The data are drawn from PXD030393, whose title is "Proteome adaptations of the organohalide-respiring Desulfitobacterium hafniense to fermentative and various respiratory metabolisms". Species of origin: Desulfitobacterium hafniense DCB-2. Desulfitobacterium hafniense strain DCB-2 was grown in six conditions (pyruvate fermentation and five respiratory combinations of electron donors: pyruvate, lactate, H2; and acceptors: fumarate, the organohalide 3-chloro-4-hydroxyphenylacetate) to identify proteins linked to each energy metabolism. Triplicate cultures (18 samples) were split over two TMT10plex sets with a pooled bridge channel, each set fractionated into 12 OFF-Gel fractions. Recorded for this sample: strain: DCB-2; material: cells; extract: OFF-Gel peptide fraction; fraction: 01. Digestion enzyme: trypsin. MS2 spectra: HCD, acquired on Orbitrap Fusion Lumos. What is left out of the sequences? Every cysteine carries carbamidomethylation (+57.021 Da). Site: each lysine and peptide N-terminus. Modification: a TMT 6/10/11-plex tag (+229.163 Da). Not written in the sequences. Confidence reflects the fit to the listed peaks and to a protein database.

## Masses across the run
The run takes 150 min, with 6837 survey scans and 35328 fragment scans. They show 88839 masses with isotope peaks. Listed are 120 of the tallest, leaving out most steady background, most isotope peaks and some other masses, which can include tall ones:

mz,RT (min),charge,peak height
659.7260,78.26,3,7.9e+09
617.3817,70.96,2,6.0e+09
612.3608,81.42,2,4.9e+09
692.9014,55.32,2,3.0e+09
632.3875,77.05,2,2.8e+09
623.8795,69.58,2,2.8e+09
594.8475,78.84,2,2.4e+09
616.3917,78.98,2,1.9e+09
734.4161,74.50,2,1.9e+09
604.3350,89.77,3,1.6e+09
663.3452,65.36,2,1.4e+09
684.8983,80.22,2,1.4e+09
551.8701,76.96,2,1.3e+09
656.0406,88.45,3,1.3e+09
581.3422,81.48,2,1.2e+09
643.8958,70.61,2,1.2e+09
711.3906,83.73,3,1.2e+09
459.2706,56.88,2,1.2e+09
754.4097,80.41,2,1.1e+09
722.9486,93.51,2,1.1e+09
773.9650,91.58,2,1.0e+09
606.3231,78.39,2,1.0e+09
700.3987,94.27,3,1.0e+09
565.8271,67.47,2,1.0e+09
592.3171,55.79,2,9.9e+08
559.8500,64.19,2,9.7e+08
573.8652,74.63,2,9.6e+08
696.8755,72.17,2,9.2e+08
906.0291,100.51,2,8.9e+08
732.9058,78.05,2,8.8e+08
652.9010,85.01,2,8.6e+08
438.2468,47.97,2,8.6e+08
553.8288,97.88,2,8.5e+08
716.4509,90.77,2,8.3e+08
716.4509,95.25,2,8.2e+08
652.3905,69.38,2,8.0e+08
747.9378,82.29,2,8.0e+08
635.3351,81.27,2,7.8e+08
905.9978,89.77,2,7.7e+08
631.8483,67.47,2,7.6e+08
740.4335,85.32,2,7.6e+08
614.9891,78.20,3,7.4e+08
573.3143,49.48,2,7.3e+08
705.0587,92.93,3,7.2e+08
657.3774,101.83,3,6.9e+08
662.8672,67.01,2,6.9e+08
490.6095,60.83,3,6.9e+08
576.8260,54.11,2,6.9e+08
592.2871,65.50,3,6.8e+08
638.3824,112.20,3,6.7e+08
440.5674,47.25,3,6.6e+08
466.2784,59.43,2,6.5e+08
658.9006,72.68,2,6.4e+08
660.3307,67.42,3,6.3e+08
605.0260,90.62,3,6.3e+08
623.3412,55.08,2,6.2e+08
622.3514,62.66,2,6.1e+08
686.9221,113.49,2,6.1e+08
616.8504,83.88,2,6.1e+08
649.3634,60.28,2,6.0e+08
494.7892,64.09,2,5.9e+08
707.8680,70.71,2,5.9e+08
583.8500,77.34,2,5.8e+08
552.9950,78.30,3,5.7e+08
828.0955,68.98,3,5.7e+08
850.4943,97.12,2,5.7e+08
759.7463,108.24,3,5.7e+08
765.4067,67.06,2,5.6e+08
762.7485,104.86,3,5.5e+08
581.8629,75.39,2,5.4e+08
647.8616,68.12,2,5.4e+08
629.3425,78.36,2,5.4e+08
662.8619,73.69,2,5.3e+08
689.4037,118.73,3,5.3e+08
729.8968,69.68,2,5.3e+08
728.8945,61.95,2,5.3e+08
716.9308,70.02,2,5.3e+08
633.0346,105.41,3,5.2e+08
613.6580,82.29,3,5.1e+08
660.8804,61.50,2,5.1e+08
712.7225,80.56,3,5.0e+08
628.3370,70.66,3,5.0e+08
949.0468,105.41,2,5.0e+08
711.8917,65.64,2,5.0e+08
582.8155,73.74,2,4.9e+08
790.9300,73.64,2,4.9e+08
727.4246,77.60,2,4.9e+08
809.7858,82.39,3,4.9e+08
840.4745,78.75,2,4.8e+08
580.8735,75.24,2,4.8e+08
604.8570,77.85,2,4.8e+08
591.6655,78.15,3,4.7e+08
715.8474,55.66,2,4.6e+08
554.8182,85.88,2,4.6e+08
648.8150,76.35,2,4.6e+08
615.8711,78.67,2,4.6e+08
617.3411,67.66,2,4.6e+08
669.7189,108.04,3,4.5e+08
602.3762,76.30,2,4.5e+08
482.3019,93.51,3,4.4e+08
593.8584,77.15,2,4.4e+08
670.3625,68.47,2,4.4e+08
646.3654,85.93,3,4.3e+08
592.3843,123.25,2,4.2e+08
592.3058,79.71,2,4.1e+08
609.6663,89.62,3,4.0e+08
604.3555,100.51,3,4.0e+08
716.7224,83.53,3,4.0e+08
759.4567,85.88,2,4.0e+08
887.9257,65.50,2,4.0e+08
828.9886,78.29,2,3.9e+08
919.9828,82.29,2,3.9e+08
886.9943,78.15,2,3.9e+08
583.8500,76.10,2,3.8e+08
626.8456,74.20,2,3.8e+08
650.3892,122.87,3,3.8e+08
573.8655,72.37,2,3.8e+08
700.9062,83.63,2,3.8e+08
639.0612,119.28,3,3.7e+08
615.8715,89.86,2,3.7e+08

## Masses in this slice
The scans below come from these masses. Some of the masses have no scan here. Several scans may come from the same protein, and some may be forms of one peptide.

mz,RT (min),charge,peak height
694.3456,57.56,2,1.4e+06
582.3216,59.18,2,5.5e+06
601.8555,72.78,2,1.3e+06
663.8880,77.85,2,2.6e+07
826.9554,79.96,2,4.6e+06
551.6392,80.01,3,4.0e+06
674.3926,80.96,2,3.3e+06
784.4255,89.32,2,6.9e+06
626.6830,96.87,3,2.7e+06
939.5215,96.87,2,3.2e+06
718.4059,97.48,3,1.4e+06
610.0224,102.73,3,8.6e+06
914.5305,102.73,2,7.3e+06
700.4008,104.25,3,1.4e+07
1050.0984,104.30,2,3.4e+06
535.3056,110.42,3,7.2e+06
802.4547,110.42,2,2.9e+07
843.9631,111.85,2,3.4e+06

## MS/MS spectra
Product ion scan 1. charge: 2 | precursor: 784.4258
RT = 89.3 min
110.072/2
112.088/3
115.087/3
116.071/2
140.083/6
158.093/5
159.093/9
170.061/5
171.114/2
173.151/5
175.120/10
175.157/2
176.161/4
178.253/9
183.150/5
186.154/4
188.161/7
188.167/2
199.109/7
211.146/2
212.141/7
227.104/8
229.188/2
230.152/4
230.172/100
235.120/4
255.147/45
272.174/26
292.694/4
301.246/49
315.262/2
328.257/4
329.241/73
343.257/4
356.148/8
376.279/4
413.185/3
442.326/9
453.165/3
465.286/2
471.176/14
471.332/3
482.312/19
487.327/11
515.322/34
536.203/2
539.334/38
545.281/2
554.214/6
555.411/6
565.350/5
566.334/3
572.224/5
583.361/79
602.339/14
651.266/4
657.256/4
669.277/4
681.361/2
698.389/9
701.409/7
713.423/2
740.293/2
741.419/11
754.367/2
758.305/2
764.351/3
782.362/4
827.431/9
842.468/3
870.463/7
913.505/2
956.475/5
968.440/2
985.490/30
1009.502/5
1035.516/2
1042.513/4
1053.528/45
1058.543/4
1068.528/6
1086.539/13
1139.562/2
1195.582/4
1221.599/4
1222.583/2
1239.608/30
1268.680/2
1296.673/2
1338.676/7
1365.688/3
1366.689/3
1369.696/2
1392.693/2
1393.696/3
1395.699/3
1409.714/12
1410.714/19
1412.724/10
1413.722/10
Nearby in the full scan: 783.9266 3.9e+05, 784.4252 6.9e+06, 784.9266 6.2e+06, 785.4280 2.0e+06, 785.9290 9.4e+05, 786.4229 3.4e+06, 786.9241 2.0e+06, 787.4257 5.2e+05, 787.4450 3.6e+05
Fragment annotation:
- y1, 175.120
- y2, 272.174
- y4, 482.312
- y5, 583.361
- y6, 698.389
- y7, 827.431
- y8, 956.475
- y9, 1053.528
- y10, 1239.608
- b1, 329.241
- b2, 515.322
- b4, 741.419
- b5, 870.463
- b6, 985.490
- b7, 1086.539
- b9, 1296.673
- y1-17, 158.093
- y2-17, 255.147
- y4-17, 465.286
- y5-18, 565.350
- y5-17, 566.334
- y6-17, 681.361
- y9-18, 1035.516
- y10-18, 1221.599
- y10-17, 1222.583
- b7-18, 1068.528
- a1, 301.246
- a2, 487.327
- a4, 713.423
- a5, 842.468
- a7, 1058.543
- a9, 1268.680
- int. TP-28, 171.114
- int. PI-28, 183.150
- int. TP, 199.109
- int. PI, 211.146
- int. PE, 227.104
- int. PEE, 356.148
- int. WPE, 413.185
- int. PEED, 471.176
- int. PEEDT, 572.224
- int. PEEDTP, 669.277
- immonium R-17, 112.088
- immonium W, 159.093
- intact tag, 230.172
Interpretation: VWPEEDTPIPR [near certain, 99%]
Source protein: Glyoxylate/hydroxypyruvate reductase B (Dhaf_2820, B8FXC5)

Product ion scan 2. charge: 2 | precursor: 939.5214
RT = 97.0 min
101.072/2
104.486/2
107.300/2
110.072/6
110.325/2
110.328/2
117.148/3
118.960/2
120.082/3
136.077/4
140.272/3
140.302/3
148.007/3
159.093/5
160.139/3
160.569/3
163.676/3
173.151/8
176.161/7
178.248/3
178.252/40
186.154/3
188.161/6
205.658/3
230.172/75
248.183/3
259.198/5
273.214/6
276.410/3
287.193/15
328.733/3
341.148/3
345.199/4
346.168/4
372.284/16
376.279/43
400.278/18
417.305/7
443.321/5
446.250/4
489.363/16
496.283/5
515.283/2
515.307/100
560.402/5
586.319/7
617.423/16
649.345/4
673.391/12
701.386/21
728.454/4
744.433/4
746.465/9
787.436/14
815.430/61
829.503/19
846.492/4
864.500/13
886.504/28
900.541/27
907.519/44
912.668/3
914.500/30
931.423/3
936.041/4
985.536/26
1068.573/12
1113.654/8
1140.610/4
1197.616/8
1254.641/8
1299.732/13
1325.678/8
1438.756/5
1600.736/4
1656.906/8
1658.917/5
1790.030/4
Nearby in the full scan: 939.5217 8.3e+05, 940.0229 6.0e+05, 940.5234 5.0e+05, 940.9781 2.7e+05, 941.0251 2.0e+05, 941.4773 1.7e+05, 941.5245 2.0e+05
Fragment annotation:
- y1, 376.279
- y2, 489.363
- y3, 560.402
- y4, 617.423
- y5, 746.465
- b1, 287.193
- b2, 400.278
- b3, 515.307
- b4, 701.386
- b5, 815.430
- b6, 914.500
- b7, 985.536
- y5-18, 728.454
- y6-64, 829.503
- y7-64, 900.541
- y9-64, 1113.654
- y10-64, 1299.732
- b8-64, 1068.573
- b9-64, 1197.616
- b10-64, 1254.641
- b11-64, 1325.678
- b12-64, 1438.756
- a1, 259.198
- a2, 372.284
- a4, 673.391
- a5, 787.436
- a6, 886.504
- precursor-64^2+, 907.519
- immonium W, 159.093
- intact tag, 230.172
Interpretation: GLDWNVAM[+15.9949]EGALK [near certain, 99%]
Source protein: Glutamine--fructose-6-phosphate aminotransferase [isomerizing] (glmS, B8FX13)

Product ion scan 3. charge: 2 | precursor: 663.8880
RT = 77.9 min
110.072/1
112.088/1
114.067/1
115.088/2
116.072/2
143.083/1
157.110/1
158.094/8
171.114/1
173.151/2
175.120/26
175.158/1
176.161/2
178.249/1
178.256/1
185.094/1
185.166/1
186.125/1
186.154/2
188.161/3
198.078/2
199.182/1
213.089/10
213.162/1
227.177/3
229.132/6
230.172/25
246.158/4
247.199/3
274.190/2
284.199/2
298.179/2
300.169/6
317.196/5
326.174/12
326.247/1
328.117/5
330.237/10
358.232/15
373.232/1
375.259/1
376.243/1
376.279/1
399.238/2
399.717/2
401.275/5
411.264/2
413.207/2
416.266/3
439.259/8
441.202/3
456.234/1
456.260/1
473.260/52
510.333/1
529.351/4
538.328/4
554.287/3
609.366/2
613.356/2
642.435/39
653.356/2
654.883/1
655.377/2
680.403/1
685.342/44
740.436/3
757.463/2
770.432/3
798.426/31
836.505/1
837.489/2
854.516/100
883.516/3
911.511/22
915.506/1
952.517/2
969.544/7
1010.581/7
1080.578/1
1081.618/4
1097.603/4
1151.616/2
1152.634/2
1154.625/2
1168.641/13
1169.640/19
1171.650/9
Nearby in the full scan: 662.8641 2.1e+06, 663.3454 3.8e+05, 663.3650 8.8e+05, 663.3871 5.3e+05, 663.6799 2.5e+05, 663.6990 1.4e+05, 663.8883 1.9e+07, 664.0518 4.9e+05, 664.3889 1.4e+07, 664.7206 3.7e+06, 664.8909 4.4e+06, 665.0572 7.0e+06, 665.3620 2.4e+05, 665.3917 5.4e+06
Fragment annotation:
- y1, 175.120
- y2, 246.158
- y3, 317.196
- y4, 416.266
- y5, 529.351
- y6, 642.435
- y7, 757.463
- y8, 854.516
- y9, 969.544
- b1, 358.232
- b2, 473.260
- b4, 685.342
- b5, 798.426
- b6, 911.511
- b7, 1010.581
- b8, 1081.618
- y1-18, 157.110
- y1-17, 158.094
- y2-17, 229.132
- y3-17, 300.169
- y4-17, 399.238
- y7-17, 740.436
- y8-18, 836.505
- y8-17, 837.489
- y9-17, 952.517
- b2-17, 456.234
- a1, 330.237
- a5, 770.432
- a6, 883.516
- precursor-18^2+, 654.883
- precursor-17^2+, 655.377
- int. AA-28, 115.088
- int. AA, 143.083
- int. VA, 171.114
- int. DP-28, 185.094
- int. LV-28, 185.166
- int. IL-28, 199.182
- int. DP, 213.089
- int. LV, 213.162
- int. IL, 227.177
- int. LVA, 284.199
- int. PDI, 326.174
- int. ILV, 326.247
- int. DPD, 328.117
- int. PDIL, 439.259
- int. DPDI, 441.202
- int. PDILV, 538.328
- int. PDILVA, 609.366
- immonium R-17, 112.088
- intact tag, 230.172
Interpretation: QDPDILVAAR [near certain, 99%]
Source protein: Glutamine--fructose-6-phosphate aminotransferase [isomerizing] (glmS, B8FX13)

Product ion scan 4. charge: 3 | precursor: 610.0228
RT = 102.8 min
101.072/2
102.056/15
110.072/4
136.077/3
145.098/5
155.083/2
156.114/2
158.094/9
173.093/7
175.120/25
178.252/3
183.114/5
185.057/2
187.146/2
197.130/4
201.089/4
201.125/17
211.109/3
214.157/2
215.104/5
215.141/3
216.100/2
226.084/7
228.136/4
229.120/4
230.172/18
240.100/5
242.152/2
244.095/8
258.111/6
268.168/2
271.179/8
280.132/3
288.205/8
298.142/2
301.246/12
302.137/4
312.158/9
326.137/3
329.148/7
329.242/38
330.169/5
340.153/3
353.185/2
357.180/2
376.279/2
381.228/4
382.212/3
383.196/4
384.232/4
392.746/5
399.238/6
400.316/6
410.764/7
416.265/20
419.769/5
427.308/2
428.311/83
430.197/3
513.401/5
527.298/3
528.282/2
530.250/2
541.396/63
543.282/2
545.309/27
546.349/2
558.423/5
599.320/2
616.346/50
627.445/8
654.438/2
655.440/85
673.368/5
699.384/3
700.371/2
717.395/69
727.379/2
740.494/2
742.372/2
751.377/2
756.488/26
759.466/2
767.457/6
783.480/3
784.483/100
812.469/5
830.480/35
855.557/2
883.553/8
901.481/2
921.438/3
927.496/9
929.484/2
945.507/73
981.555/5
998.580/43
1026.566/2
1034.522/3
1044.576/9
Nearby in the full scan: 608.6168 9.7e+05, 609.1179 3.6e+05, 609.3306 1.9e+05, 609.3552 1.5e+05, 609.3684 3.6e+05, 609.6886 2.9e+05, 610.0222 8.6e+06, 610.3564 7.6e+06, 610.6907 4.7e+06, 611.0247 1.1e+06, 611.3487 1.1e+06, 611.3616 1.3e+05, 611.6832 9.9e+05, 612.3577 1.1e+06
Fragment annotation:
- y1, 175.120
- y2, 288.205
- y3, 416.265
- y4, 545.309
- y5, 616.346
- y6, 717.395
- y7, 830.480
- y8, 945.507
- y9, 1044.576
- b1, 329.242
- b2, 428.311
- b3, 541.396
- b4, 655.440
- b5, 784.483
- b6, 883.553
- b7, 998.580
- y1-17, 158.094
- y2-17, 271.179
- y3-17, 399.238
- y4-18, 527.298
- y4-17, 528.282
- y5-17, 599.320
- y6-18, 699.384
- y6-17, 700.371
- y7-18, 812.469
- y8-18, 927.496
- y9-18, 1026.566
- b5-17, 767.457
- b7-17, 981.555
- a1, 301.246
- a2, 400.316
- a3, 513.401
- a4, 627.445
- a5, 756.488
- a6, 855.557
- int. TA-28, 145.098
- int. TA-18, 155.083
- int. TA, 173.093
- int. LT-28, 187.146
- int. LT-18, 197.130
- int. AE, 201.089
- int. EV-28, 201.125
- int. EV-18, 211.109
- int. QL-28, 214.157
- int. VD, 215.104
- int. LT, 215.141
- int. NE-28, 216.100
- int. NE-18, 226.084
- int. LN, 228.136
- int. EV, 229.120
- int. EQ-18, 240.100
- int. QL, 242.152
- int. NE, 244.095
- int. EQ, 258.111
- int. TAE, 302.137
- int. DLT-18, 312.158
- int. AEQ, 329.148
- int. DLT, 330.169
- int. LNE, 357.180
- int. TAEQ, 430.197
- immonium Q, 101.072
- immonium E, 102.056
- intact tag, 230.172
Interpretation: VVLNEVDLTAEQLR [near certain, 99%]
Source protein: Glutamine--fructose-6-phosphate aminotransferase [isomerizing] (glmS, B8FX13)

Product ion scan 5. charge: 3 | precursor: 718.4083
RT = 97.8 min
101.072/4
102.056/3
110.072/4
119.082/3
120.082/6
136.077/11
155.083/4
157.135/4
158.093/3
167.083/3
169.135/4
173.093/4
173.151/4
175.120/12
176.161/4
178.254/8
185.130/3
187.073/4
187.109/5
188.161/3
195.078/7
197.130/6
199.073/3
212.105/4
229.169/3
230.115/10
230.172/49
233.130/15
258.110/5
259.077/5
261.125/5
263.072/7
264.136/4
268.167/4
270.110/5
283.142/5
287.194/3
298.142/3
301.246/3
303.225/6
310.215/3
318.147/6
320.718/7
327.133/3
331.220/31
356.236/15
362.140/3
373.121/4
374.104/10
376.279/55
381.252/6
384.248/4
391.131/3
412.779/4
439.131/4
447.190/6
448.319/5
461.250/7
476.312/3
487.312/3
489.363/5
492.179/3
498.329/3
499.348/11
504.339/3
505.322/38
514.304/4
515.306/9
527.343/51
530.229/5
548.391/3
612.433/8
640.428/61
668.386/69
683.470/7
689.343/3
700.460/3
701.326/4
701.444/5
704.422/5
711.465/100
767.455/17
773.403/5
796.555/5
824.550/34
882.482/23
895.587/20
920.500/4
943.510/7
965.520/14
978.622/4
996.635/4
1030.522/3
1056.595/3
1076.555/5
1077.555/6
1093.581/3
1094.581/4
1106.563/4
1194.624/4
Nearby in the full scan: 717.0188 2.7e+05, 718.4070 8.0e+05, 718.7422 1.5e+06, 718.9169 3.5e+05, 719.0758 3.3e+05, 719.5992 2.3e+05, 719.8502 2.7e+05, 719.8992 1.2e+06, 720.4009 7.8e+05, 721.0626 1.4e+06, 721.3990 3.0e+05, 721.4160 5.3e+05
Fragment annotation:
- y1, 376.279
- y2, 505.322
- y3, 668.386
- y4, 767.455
- y5, 882.482
- b1, 331.220
- b3, 527.343
- b4, 640.428
- b5, 711.465
- b6, 824.550
- b7, 895.587
- b8, 996.635
- y2-18, 487.312
- y6-64, 965.520
- y7-64, 1093.581
- y8-64, 1194.624
- b8-18, 978.622
- a1, 303.225
- a3, 499.348
- a4, 612.433
- a5, 683.470
- a6, 796.555
- int. AT-18, 155.083
- int. IA-28, 157.135
- int. PV-28, 169.135
- int. AT, 173.093
- int. IA, 185.130
- int. PV, 197.130
- int. TQ-18, 212.105
- int. TQ, 230.115
- int. M[+15.9949]D, 263.072
- int. PVI, 310.215
- int. M[+15.9949]DV, 362.140
- int. PVIA, 381.252
- int. QM[+15.9949]D, 391.131
- int. TQM[+15.9949]D, 492.179
- immonium Q, 101.072
- immonium E, 102.056
- immonium Y, 136.077
- intact tag, 230.172
Interpretation: TPVIALATQM[+15.9949]DVYEK [near certain, 99%]
Source protein: Glutamine--fructose-6-phosphate aminotransferase [isomerizing] (glmS, B8FX13)

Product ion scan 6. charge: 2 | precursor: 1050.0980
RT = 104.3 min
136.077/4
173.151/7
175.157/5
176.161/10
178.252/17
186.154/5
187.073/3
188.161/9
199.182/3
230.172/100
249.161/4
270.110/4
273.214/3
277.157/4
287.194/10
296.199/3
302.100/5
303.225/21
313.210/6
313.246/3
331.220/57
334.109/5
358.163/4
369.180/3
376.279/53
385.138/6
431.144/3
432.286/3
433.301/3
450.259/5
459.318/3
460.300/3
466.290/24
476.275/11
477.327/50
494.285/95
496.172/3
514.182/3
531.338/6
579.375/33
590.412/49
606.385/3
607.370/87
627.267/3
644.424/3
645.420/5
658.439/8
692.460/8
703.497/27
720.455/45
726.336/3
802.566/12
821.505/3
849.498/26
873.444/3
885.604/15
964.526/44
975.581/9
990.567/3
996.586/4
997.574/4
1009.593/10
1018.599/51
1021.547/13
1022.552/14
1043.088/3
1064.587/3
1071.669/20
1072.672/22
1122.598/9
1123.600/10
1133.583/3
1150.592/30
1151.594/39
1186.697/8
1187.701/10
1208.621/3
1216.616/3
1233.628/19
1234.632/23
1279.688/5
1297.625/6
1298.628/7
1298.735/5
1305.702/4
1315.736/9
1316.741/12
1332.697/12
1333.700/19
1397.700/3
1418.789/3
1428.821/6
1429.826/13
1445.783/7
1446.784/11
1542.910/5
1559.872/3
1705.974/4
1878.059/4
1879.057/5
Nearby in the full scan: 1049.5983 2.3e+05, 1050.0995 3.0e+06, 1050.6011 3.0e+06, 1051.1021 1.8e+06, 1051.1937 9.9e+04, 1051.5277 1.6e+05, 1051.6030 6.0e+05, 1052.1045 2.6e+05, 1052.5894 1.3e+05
Fragment annotation:
- y1, 376.279
- y2, 477.327
- y3, 590.412
- y4, 703.497
- y5, 802.566
- b1, 331.220
- b2, 494.285
- b3, 607.370
- b4, 720.455
- b5, 849.498
- b6, 964.526
- b7, 1021.547
- b8, 1150.592
- b9, 1297.625
- y2-18, 459.318
- y2-17, 460.300
- y6-64, 885.604
- y8-64, 1071.669
- y9-64, 1186.697
- y10-64, 1315.736
- y11-64, 1428.821
- b2-18, 476.275
- b9-64, 1233.628
- b10-64, 1332.697
- b11-64, 1445.783
- a1, 303.225
- a2, 466.290
- a3, 579.375
- a4, 692.460
- a5, 821.505
- a8, 1122.598
- int. GE, 187.073
- int. YI-28, 249.161
- int. YI, 277.157
- int. EDG, 302.100
- int. GEM[+15.9949], 334.109
- int. IED, 358.163
- int. EDGE, 431.144
- immonium Y, 136.077
- intact tag, 230.172
- b7 13C, 1022.552
- y8-64 13C, 1072.672
- a8 13C, 1123.600
- b8 13C, 1151.594
- y9-64 13C, 1187.701
- b9-64 13C, 1234.632
- b9 13C, 1298.628
- y10-64 13C, 1316.741
- b10-64 13C, 1333.700
- b11-64 13C, 1446.784
Interpretation: TYIIEDGEM[+15.9949]VILTK [near certain, 99%]
Source protein: Glutamine--fructose-6-phosphate aminotransferase [isomerizing] (glmS, B8FX13)

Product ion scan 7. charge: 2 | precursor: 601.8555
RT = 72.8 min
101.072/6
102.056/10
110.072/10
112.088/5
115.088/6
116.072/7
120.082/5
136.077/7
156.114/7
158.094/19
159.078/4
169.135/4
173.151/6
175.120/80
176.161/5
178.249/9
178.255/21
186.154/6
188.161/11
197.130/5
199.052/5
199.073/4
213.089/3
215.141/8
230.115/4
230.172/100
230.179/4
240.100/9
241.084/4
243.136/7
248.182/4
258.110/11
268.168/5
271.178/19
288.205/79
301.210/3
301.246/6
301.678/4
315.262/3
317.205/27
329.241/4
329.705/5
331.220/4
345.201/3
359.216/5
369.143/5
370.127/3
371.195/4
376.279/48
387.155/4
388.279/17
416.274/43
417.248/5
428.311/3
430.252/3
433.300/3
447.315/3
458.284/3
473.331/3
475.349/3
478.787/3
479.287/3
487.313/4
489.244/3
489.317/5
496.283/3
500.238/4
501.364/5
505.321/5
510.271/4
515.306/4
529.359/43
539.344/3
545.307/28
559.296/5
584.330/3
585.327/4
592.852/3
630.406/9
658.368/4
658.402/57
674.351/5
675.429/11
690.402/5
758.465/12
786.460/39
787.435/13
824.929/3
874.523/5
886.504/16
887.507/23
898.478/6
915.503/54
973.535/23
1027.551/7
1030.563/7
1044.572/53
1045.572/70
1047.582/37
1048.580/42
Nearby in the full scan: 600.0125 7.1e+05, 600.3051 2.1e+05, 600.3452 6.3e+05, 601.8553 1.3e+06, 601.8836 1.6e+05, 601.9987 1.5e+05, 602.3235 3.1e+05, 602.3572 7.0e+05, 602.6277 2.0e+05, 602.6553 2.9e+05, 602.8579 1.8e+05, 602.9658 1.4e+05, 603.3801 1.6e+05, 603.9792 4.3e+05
Fragment annotation:
- y1, 175.120
- y2, 288.205
- y3, 417.248
- y4, 545.307
- y5, 674.351
- y6, 787.435
- y7, 886.504
- b1, 317.205
- b2, 416.274
- b3, 529.359
- b4, 658.402
- b5, 786.460
- b6, 915.503
- y1-17, 158.094
- y2-17, 271.178
- b6-17, 898.478
- a2, 388.279
- a3, 501.364
- a4, 630.406
- a5, 758.465
- a6, 887.507
- precursor-18^2+, 592.852
- int. LE-28, 215.141
- int. EQ-28, 230.115
- int. EQ-18, 240.100
- int. LE, 243.136
- int. EQ, 258.110
- int. EQE-18, 369.143
- int. LEQ, 371.195
- int. EQE, 387.155
- int. LEQE, 500.238
- immonium Q, 101.072
- immonium E, 102.056
- immonium R-17, 112.088
- intact tag, 230.172
Interpretation: SVLEQEIR [near certain, 99%]
Source protein: Glyoxylate/hydroxypyruvate reductase B (Dhaf_2820, B8FXC5)

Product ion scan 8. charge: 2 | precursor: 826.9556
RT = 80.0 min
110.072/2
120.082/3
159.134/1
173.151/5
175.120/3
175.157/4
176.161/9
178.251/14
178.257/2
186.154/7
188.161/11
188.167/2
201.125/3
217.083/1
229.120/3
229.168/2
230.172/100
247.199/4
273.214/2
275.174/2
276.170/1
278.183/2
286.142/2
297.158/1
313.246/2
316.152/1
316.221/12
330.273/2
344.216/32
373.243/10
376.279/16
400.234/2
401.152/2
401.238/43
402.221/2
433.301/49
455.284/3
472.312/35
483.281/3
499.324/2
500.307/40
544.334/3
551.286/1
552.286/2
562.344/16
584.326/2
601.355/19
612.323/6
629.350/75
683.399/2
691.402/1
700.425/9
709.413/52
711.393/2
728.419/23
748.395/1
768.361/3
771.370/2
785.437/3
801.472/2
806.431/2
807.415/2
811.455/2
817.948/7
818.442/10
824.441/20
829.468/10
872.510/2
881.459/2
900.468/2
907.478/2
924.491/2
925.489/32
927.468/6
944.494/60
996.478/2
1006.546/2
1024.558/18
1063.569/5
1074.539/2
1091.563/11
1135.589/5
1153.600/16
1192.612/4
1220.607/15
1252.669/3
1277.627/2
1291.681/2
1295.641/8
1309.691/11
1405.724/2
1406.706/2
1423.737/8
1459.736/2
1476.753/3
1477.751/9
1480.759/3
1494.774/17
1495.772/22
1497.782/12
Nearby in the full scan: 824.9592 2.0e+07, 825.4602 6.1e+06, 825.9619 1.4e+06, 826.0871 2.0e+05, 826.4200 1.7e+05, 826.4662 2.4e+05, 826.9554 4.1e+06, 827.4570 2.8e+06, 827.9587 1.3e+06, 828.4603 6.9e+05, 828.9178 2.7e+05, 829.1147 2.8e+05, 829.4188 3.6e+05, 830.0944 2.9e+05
Fragment annotation:
- y1, 376.279
- y2, 433.301
- y3, 562.344
- y4, 709.413
- y5, 824.441
- y6, 925.489
- y7, 1024.558
- y8, 1153.600
- y9, 1252.669
- y10, 1309.691
- b1, 344.216
- b2, 401.238
- b3, 500.307
- b4, 629.350
- b5, 728.419
- b6, 829.468
- b7, 944.494
- b8, 1091.563
- b9, 1220.607
- b10, 1277.627
- y3-18, 544.334
- y4-18, 691.402
- y5-18, 806.431
- y5-17, 807.415
- y6-18, 907.478
- y7-18, 1006.546
- y8-18, 1135.589
- y10-18, 1291.681
- b3-17, 483.281
- b4-17, 612.323
- b5-17, 711.393
- b6-18, 811.455
- b7-17, 927.468
- b8-17, 1074.539
- a1, 316.221
- a2, 373.243
- a3, 472.312
- a4, 601.355
- a5, 700.425
- a6, 801.472
- a8, 1063.569
- a9, 1192.612
- precursor-18^2+, 817.948
- precursor-17^2+, 818.442
- int. VT, 201.125
- int. TD, 217.083
- int. VE, 229.120
- int. GVE, 286.142
- int. VTD, 316.152
- immonium F, 120.082
- intact tag, 230.172
Interpretation: NGVEVTDFEGK [near certain, 99%]
Source protein: Glutamine--fructose-6-phosphate aminotransferase [isomerizing] (glmS, B8FX13)

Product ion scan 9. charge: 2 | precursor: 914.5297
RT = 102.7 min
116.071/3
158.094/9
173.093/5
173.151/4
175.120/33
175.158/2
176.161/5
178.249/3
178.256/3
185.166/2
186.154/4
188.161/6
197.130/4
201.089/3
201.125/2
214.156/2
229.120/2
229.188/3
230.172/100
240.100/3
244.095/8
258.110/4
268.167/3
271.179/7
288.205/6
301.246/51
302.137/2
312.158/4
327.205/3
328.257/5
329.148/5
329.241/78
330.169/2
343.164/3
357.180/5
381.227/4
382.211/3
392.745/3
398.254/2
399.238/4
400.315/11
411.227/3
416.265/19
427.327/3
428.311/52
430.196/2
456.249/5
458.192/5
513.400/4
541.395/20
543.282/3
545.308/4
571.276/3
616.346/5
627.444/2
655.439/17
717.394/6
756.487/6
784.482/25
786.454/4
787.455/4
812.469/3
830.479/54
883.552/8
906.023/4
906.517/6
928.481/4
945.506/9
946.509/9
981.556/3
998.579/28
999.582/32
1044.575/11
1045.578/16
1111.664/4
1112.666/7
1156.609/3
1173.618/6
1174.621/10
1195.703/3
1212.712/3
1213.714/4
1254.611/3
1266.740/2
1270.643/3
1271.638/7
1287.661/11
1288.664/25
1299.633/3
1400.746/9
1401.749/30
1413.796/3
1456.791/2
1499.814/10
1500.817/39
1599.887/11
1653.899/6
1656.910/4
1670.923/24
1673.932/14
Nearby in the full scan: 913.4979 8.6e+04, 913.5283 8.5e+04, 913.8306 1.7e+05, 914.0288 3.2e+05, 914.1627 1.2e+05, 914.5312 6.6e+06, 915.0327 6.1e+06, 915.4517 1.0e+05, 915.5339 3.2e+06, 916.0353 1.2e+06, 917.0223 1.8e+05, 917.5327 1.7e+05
The same neutral mass as scan 4, in a different charge state and at about the same time. Recurring here: that scan's y2, y3, y4, y5, y6, y7, y8 and y9.
Fragment annotation:
- y1, 175.120
- y2, 288.205
- y3, 416.265
- y4, 545.308
- y5, 616.346
- y6, 717.394
- y7, 830.479
- y8, 945.506
- y9, 1044.575
- y10, 1173.618
- y11, 1287.661
- y12, 1400.746
- y13, 1499.814
- b1, 329.241
- b2, 428.311
- b3, 541.395
- b4, 655.439
- b5, 784.482
- b6, 883.552
- b7, 998.579
- b8, 1111.664
- b9, 1212.712
- y1-17, 158.094
- y2-17, 271.179
- y3-18, 398.254
- y3-17, 399.238
- y7-18, 812.469
- y8-17, 928.481
- y11-17, 1270.643
- b7-17, 981.556
- a1, 301.246
- a2, 400.315
- a3, 513.400
- a4, 627.444
- a5, 756.487
- precursor-17^2+, 906.023
- int. TA, 173.093
- int. AE, 201.089
- int. EV-28, 201.125
- int. EV, 229.120
- int. EQ-18, 240.100
- int. NE, 244.095
- int. EQ, 258.110
- int. TAE, 302.137
- int. DLT-18, 312.158
- int. VLN, 327.205
- int. AEQ, 329.148
- int. DLT, 330.169
- int. NEV, 343.164
- int. LNE, 357.180
- int. TAEQ, 430.196
- int. VLNE, 456.249
- int. NEVD, 458.192
- intact tag, 230.172
- precursor-17^2+ 13C, 906.517
- y8 13C, 946.509
- b7 13C, 999.582
Interpretation: VVLNEVDLTAEQLR [near certain, 99%]
Source protein: Glutamine--fructose-6-phosphate aminotransferase [isomerizing] (glmS, B8FX13)

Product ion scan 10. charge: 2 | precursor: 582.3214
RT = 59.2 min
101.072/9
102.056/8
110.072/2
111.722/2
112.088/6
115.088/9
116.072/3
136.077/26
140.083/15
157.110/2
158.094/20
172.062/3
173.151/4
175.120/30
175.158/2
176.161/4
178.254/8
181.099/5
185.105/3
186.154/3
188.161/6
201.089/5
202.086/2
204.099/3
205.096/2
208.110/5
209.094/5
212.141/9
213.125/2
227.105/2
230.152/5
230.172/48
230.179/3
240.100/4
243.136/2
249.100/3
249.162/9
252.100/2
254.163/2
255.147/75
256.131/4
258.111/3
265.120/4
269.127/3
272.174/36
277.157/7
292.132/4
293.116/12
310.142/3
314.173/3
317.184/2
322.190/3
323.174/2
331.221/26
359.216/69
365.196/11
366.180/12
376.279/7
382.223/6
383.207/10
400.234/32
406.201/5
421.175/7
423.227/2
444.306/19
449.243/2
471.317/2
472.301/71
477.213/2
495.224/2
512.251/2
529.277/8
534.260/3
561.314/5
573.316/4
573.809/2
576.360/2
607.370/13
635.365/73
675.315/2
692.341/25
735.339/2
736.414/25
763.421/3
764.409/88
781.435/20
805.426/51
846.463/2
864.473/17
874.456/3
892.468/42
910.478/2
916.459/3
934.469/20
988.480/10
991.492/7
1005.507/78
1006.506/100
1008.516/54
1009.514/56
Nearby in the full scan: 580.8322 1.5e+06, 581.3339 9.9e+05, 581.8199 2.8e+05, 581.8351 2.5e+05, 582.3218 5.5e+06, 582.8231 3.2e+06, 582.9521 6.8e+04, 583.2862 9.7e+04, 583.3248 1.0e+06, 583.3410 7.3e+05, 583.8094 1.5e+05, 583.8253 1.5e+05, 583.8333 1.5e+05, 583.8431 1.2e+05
Fragment annotation:
- y1, 175.120
- y2, 272.174
- y3, 400.234
- y4, 529.277
- y5, 692.341
- y6, 805.426
- b1, 359.216
- b2, 472.301
- b3, 635.365
- b4, 764.409
- b5, 892.468
- y1-18, 157.110
- y1-17, 158.094
- y2-18, 254.163
- y2-17, 255.147
- y3-18, 382.223
- y3-17, 383.207
- y4-17, 512.251
- y5-17, 675.315
- b5-18, 874.456
- a1, 331.221
- a2, 444.306
- a3, 607.370
- a4, 736.414
- a5, 864.473
- precursor-18^2+, 573.316
- precursor-17^2+, 573.809
- int. EQ-18, 240.100
- int. IY-28, 249.162
- int. EQ, 258.111
- int. YE-28, 265.120
- int. IY, 277.157
- int. YE, 293.116
- int. IYE, 406.201
- int. YEQ, 421.175
- int. IYEQ, 534.260
- immonium Q, 101.072
- immonium E, 102.056
- immonium R-17, 112.088
- immonium Y, 136.077
- intact tag, 230.172
Interpretation: EIYEQPR [near certain, 99%]
Source protein: Glutamine--fructose-6-phosphate aminotransferase [isomerizing] (glmS, B8FX13)

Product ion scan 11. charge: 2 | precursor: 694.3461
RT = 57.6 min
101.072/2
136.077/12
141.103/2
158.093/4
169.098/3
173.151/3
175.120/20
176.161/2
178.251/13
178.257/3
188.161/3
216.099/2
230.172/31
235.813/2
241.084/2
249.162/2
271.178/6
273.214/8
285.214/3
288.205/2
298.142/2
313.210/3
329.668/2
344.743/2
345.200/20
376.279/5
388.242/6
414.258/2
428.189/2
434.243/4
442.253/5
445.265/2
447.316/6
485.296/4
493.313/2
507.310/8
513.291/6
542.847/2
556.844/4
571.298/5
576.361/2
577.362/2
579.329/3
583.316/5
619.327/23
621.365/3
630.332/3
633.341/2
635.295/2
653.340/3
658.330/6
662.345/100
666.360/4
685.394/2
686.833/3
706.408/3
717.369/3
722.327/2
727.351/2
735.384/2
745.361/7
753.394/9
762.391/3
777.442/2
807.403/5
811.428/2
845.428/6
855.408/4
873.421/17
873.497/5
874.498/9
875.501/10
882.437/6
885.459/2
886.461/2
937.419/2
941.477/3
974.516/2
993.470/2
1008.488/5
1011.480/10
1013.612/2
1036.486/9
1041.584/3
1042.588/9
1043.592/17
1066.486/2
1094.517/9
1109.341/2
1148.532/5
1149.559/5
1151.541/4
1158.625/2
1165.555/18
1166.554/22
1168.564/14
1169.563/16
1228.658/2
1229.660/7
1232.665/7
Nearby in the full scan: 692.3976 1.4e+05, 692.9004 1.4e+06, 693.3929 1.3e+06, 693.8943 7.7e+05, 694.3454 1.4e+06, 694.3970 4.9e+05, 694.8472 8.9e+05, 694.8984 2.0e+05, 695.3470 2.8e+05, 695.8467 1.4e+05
Fragment annotation:
- y1, 175.120
- y2, 288.205
- y4, 579.329
- y5, 666.360
- y6, 753.394
- y7, 882.437
- y8, 1011.480
- b3, 635.295
- b4, 722.327
- b6, 937.419
- y1-17, 158.093
- y2-17, 271.178
- y3-17, 434.243
- y6-18, 735.384
- y8-18, 993.470
- b2-64, 442.253
- b3-64, 571.298
- b4-64, 658.330
- b5-64, 745.361
- b6-64, 873.421
- b7-64, 1036.486
- precursor-64^2+, 662.345
- immonium Q, 101.072
- immonium Y, 136.077
- intact tag, 230.172
Interpretation: M[+15.9949]EESSQYLR [very likely, 90%]
Source protein: Glyoxylate/hydroxypyruvate reductase B (Dhaf_2820, B8FXC5)

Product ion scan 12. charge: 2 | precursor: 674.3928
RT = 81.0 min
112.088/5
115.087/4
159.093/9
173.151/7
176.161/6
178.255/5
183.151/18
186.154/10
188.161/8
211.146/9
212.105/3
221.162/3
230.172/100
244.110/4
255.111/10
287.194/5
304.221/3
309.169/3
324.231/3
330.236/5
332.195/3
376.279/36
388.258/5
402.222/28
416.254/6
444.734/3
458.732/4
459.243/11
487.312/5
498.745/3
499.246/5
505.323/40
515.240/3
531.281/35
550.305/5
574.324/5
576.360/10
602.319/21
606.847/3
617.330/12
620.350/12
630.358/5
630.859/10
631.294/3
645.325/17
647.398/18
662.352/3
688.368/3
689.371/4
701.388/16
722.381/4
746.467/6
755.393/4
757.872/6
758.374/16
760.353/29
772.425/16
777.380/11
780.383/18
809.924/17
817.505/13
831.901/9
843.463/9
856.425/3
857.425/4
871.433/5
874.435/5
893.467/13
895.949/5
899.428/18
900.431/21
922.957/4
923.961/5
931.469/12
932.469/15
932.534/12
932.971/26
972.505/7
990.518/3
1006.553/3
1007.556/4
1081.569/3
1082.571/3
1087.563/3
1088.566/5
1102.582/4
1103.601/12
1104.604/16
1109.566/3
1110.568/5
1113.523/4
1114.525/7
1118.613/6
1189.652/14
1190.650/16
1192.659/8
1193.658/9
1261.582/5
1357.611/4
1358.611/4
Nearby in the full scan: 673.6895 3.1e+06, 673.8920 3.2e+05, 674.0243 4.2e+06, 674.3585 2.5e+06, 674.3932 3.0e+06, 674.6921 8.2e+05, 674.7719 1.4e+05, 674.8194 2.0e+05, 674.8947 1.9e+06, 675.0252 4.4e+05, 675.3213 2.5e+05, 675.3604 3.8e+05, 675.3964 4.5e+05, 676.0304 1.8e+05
Fragment annotation:
- y1, 376.279
- y2, 505.323
- y3, 576.360
- y4, 647.398
- y5, 746.467
- y6, 817.505
- y7, 932.534
- b1, 416.254
- b2, 531.281
- b3, 602.319
- b4, 701.388
- b5, 772.425
- b6, 843.463
- b7, 972.505
- y2-18, 487.312
- a1, 388.258
- a3, 574.324
- immonium W, 159.093
- intact tag, 230.172
Interpretation: WDAVAAEK [near certain, 99%]
Source protein: Glutamine--fructose-6-phosphate aminotransferase [isomerizing] (glmS, B8FX13)
Likely also present: GDGWDRPILCDEK, charge 3, m/z 673.69; its peaks: b2 402.222, b3 459.243, y3 620.350, b4 645.325, b5 760.353, y4 780.383, y5 893.467, y6 1006.553, y7 1103.601

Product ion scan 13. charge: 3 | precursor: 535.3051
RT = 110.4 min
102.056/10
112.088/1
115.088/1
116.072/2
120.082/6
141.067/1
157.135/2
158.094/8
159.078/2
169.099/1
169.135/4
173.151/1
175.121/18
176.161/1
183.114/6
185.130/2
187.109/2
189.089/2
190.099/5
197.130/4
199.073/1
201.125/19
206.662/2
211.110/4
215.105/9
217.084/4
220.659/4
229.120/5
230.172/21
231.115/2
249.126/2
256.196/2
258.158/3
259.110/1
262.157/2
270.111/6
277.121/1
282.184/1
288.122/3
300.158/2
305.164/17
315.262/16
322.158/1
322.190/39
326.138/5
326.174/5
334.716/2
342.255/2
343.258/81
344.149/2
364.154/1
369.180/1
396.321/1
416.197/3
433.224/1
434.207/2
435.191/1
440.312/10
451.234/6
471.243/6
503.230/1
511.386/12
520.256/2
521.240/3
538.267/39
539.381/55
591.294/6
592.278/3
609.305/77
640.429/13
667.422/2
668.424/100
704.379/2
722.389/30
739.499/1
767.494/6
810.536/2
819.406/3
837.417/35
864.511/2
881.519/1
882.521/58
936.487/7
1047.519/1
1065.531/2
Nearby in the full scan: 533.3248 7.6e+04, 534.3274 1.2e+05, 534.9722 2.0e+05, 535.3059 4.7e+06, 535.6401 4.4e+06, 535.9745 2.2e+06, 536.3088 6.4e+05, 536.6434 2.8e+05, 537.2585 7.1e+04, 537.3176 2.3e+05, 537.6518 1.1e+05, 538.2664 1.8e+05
Fragment annotation:
- y1, 175.121
- y2, 322.190
- y3, 451.234
- y4, 538.267
- y5, 609.305
- y6, 722.389
- y7, 837.417
- y8, 936.487
- y9, 1065.531
- b1, 343.258
- b2, 440.312
- b3, 539.381
- b4, 668.424
- b5, 767.494
- b6, 882.521
- y1-17, 158.094
- y2-17, 305.164
- y3-18, 433.224
- y3-17, 434.207
- y4-18, 520.256
- y4-17, 521.240
- y5-18, 591.294
- y5-17, 592.278
- y6-18, 704.379
- y7-18, 819.406
- y9-18, 1047.519
- b6-18, 864.511
- a1, 315.262
- a3, 511.386
- a4, 640.429
- a5, 739.499
- int. AS-18, 141.067
- int. IA-28, 157.135
- int. AS, 159.078
- int. PV-28, 169.135
- int. IA, 185.130
- int. VD-28, 187.109
- int. SE-28, 189.089
- int. PV, 197.130
- int. SE-18, 199.073
- int. VE-28, 201.125
- int. VE-18, 211.110
- int. VD, 215.105
- int. SE, 217.084
- int. VE, 229.120
- int. EF-28, 249.126
- int. EF-18, 259.110
- int. ASE-18, 270.111
- int. EF, 277.121
- int. ASE, 288.122
- int. DIA, 300.158
- int. EVD-18, 326.138
- int. PVE, 326.174
- int. EVD, 344.149
- int. SEF, 364.154
- int. ASEF, 435.191
- immonium E, 102.056
- immonium R-17, 112.088
- immonium F, 120.082
- intact tag, 230.172
Interpretation: LPVEVDIASEFR [near certain, 99%]
Source protein: Glutamine--fructose-6-phosphate aminotransferase [isomerizing] (glmS, B8FX13)

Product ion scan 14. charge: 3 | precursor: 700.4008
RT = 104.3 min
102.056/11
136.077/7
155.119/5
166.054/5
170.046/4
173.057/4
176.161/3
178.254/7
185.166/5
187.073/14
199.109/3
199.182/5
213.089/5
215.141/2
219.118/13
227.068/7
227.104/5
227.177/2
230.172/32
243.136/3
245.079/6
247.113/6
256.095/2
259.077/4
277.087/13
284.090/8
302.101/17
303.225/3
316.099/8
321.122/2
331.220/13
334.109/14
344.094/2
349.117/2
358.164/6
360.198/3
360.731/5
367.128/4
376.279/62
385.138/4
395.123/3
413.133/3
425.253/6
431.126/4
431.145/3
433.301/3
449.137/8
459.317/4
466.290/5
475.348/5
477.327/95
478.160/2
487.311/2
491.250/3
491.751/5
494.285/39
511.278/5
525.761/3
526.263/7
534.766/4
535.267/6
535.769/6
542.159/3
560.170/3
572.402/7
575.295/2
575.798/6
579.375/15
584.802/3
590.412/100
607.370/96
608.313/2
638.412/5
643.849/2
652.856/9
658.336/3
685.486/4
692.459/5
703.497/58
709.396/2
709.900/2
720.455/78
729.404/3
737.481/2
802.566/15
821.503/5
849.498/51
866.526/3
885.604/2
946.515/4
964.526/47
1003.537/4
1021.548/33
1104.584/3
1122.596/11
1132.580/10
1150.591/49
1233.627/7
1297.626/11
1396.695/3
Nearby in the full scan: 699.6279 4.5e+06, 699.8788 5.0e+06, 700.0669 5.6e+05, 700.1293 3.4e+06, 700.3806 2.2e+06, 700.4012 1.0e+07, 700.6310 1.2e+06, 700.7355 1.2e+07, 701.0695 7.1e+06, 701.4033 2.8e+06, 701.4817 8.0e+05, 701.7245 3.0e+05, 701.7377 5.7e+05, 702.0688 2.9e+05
The same neutral mass as scan 6, in a different charge state and at about the same time. The peaks in common include scan 6's b7, b8, b9, y1, y2, y3, y4 and y5.
Fragment annotation:
- y1, 376.279
- y2, 477.327
- y3, 590.412
- y4, 703.497
- y5, 802.566
- b1, 331.220
- b2, 494.285
- b3, 607.370
- b4, 720.455
- b5, 849.498
- b6, 964.526
- b7, 1021.548
- b8, 1150.591
- b9, 1297.626
- b10, 1396.695
- y2-18, 459.317
- y3-18, 572.402
- y4-18, 685.486
- y6-64, 885.604
- b6-18, 946.515
- b7-18, 1003.537
- b8-18, 1132.580
- b9-64, 1233.627
- a1, 303.225
- a2, 466.290
- a3, 579.375
- a4, 692.459
- a5, 821.503
- a8, 1122.596
- int. DG, 173.057
- int. GE, 187.073
- int. II-28, 199.182
- int. LT, 215.141
- int. M[+15.9949]V-28, 219.118
- int. ED-18, 227.068
- int. II, 227.177
- int. IE, 243.136
- int. ED, 245.079
- int. M[+15.9949]V, 247.113
- int. EM[+15.9949]-18, 259.077
- int. EM[+15.9949], 277.087
- int. EDG-18, 284.090
- int. EDG, 302.101
- int. GEM[+15.9949]-18, 316.099
- int. GEM[+15.9949], 334.109
- int. IED, 358.164
- int. M[+15.9949]VI, 360.198
- int. EDGE, 431.145
- int. DGEM[+15.9949], 449.137
- immonium E, 102.056
- immonium Y, 136.077
- intact tag, 230.172
Interpretation: TYIIEDGEM[+15.9949]VILTK [near certain, 99%]
Source protein: Glutamine--fructose-6-phosphate aminotransferase [isomerizing] (glmS, B8FX13)

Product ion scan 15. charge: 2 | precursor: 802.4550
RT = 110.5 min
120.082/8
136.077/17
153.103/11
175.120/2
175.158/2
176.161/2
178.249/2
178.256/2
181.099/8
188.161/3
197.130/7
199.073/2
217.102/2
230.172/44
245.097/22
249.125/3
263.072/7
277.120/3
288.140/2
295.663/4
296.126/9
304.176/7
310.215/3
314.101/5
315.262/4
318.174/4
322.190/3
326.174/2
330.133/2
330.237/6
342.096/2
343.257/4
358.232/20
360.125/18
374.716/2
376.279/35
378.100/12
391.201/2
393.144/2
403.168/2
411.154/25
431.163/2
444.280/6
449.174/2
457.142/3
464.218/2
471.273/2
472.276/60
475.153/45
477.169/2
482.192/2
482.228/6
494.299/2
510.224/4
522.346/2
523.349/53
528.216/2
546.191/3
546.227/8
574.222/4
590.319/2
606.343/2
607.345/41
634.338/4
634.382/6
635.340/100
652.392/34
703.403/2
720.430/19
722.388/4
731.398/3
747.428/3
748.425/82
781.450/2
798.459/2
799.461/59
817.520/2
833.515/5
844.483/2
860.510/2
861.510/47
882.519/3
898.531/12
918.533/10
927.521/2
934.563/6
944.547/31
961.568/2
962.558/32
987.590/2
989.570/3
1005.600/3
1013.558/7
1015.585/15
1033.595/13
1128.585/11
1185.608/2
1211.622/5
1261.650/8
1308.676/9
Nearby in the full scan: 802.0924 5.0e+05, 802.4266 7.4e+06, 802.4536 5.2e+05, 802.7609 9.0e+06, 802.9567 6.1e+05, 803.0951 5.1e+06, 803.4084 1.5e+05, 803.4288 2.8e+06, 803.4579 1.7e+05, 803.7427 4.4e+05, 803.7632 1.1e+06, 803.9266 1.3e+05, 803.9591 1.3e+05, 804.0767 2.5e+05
Same neutral mass as scan 13, in a different charge state and at about the same time. Recurring here: that scan's b1, b6, y1, y2 and y6.
Fragment annotation:
- y1, 175.120
- y2, 322.190
- y6, 722.388
- y11, 1261.650
- b1, 343.257
- b6, 882.519
- y2-18, 304.176
- a1, 315.262
- immonium F, 120.082
- intact tag, 230.172
Interpretation: LPVEVDIASEFR [very likely, 90%]
Source protein: Glutamine--fructose-6-phosphate aminotransferase [isomerizing] (glmS, B8FX13)
Likely also present: QNYILTAPM[+15.9949]DDVFEFK, charge 3, m/z 802.43; its peaks: y1 376.279, b2 472.276, y2 523.349, b3 635.340, y3 652.392, b4 748.425, y4 799.461, b5 861.510, y5 898.531, b6 962.558, y6 1013.558, b7 1033.595, y7 1128.585

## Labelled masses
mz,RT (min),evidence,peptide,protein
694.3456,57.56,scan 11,M[+15.9949]EESSQYLR,Glyoxylate/hydroxypyruvate reductase B (B8FXC5)
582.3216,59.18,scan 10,EIYEQPR,glmS
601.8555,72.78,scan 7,SVLEQEIR,Glyoxylate/hydroxypyruvate reductase B (B8FXC5)
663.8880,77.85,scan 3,QDPDILVAAR,glmS
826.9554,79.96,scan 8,NGVEVTDFEGK,glmS
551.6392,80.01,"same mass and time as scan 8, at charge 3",NGVEVTDFEGK,glmS
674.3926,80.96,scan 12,WDAVAAEK,glmS
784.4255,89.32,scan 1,VWPEEDTPIPR,Glyoxylate/hydroxypyruvate reductase B (B8FXC5)
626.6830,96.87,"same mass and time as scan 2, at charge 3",GLDWNVAM[+15.9949]EGALK,glmS
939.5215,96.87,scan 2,GLDWNVAM[+15.9949]EGALK,glmS
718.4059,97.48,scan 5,TPVIALATQM[+15.9949]DVYEK,glmS
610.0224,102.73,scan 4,VVLNEVDLTAEQLR,glmS
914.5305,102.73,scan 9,VVLNEVDLTAEQLR,glmS
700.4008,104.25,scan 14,TYIIEDGEM[+15.9949]VILTK,glmS
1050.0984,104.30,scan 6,TYIIEDGEM[+15.9949]VILTK,glmS
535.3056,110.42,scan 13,LPVEVDIASEFR,glmS
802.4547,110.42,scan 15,LPVEVDIASEFR,glmS
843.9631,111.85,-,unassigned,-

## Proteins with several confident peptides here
- Scans 1, 7 and 11: 3 peptides of Glyoxylate/hydroxypyruvate reductase B (Dhaf_2820, B8FXC5). These scans cover residues 33-51 and 126-134 of its 334 residues.
- Scans 2, 3, 4, 5, 6, 8, 9, 10, 12, 13, 14 and 15: 9 peptides of Glutamine--fructose-6-phosphate aminotransferase [isomerizing] (glmS, B8FX13). These scans cover residues 164-173, 203-227, 238-245, 255-261, 276-289, 319-330, 472-484 and 513-527 of its 607 residues.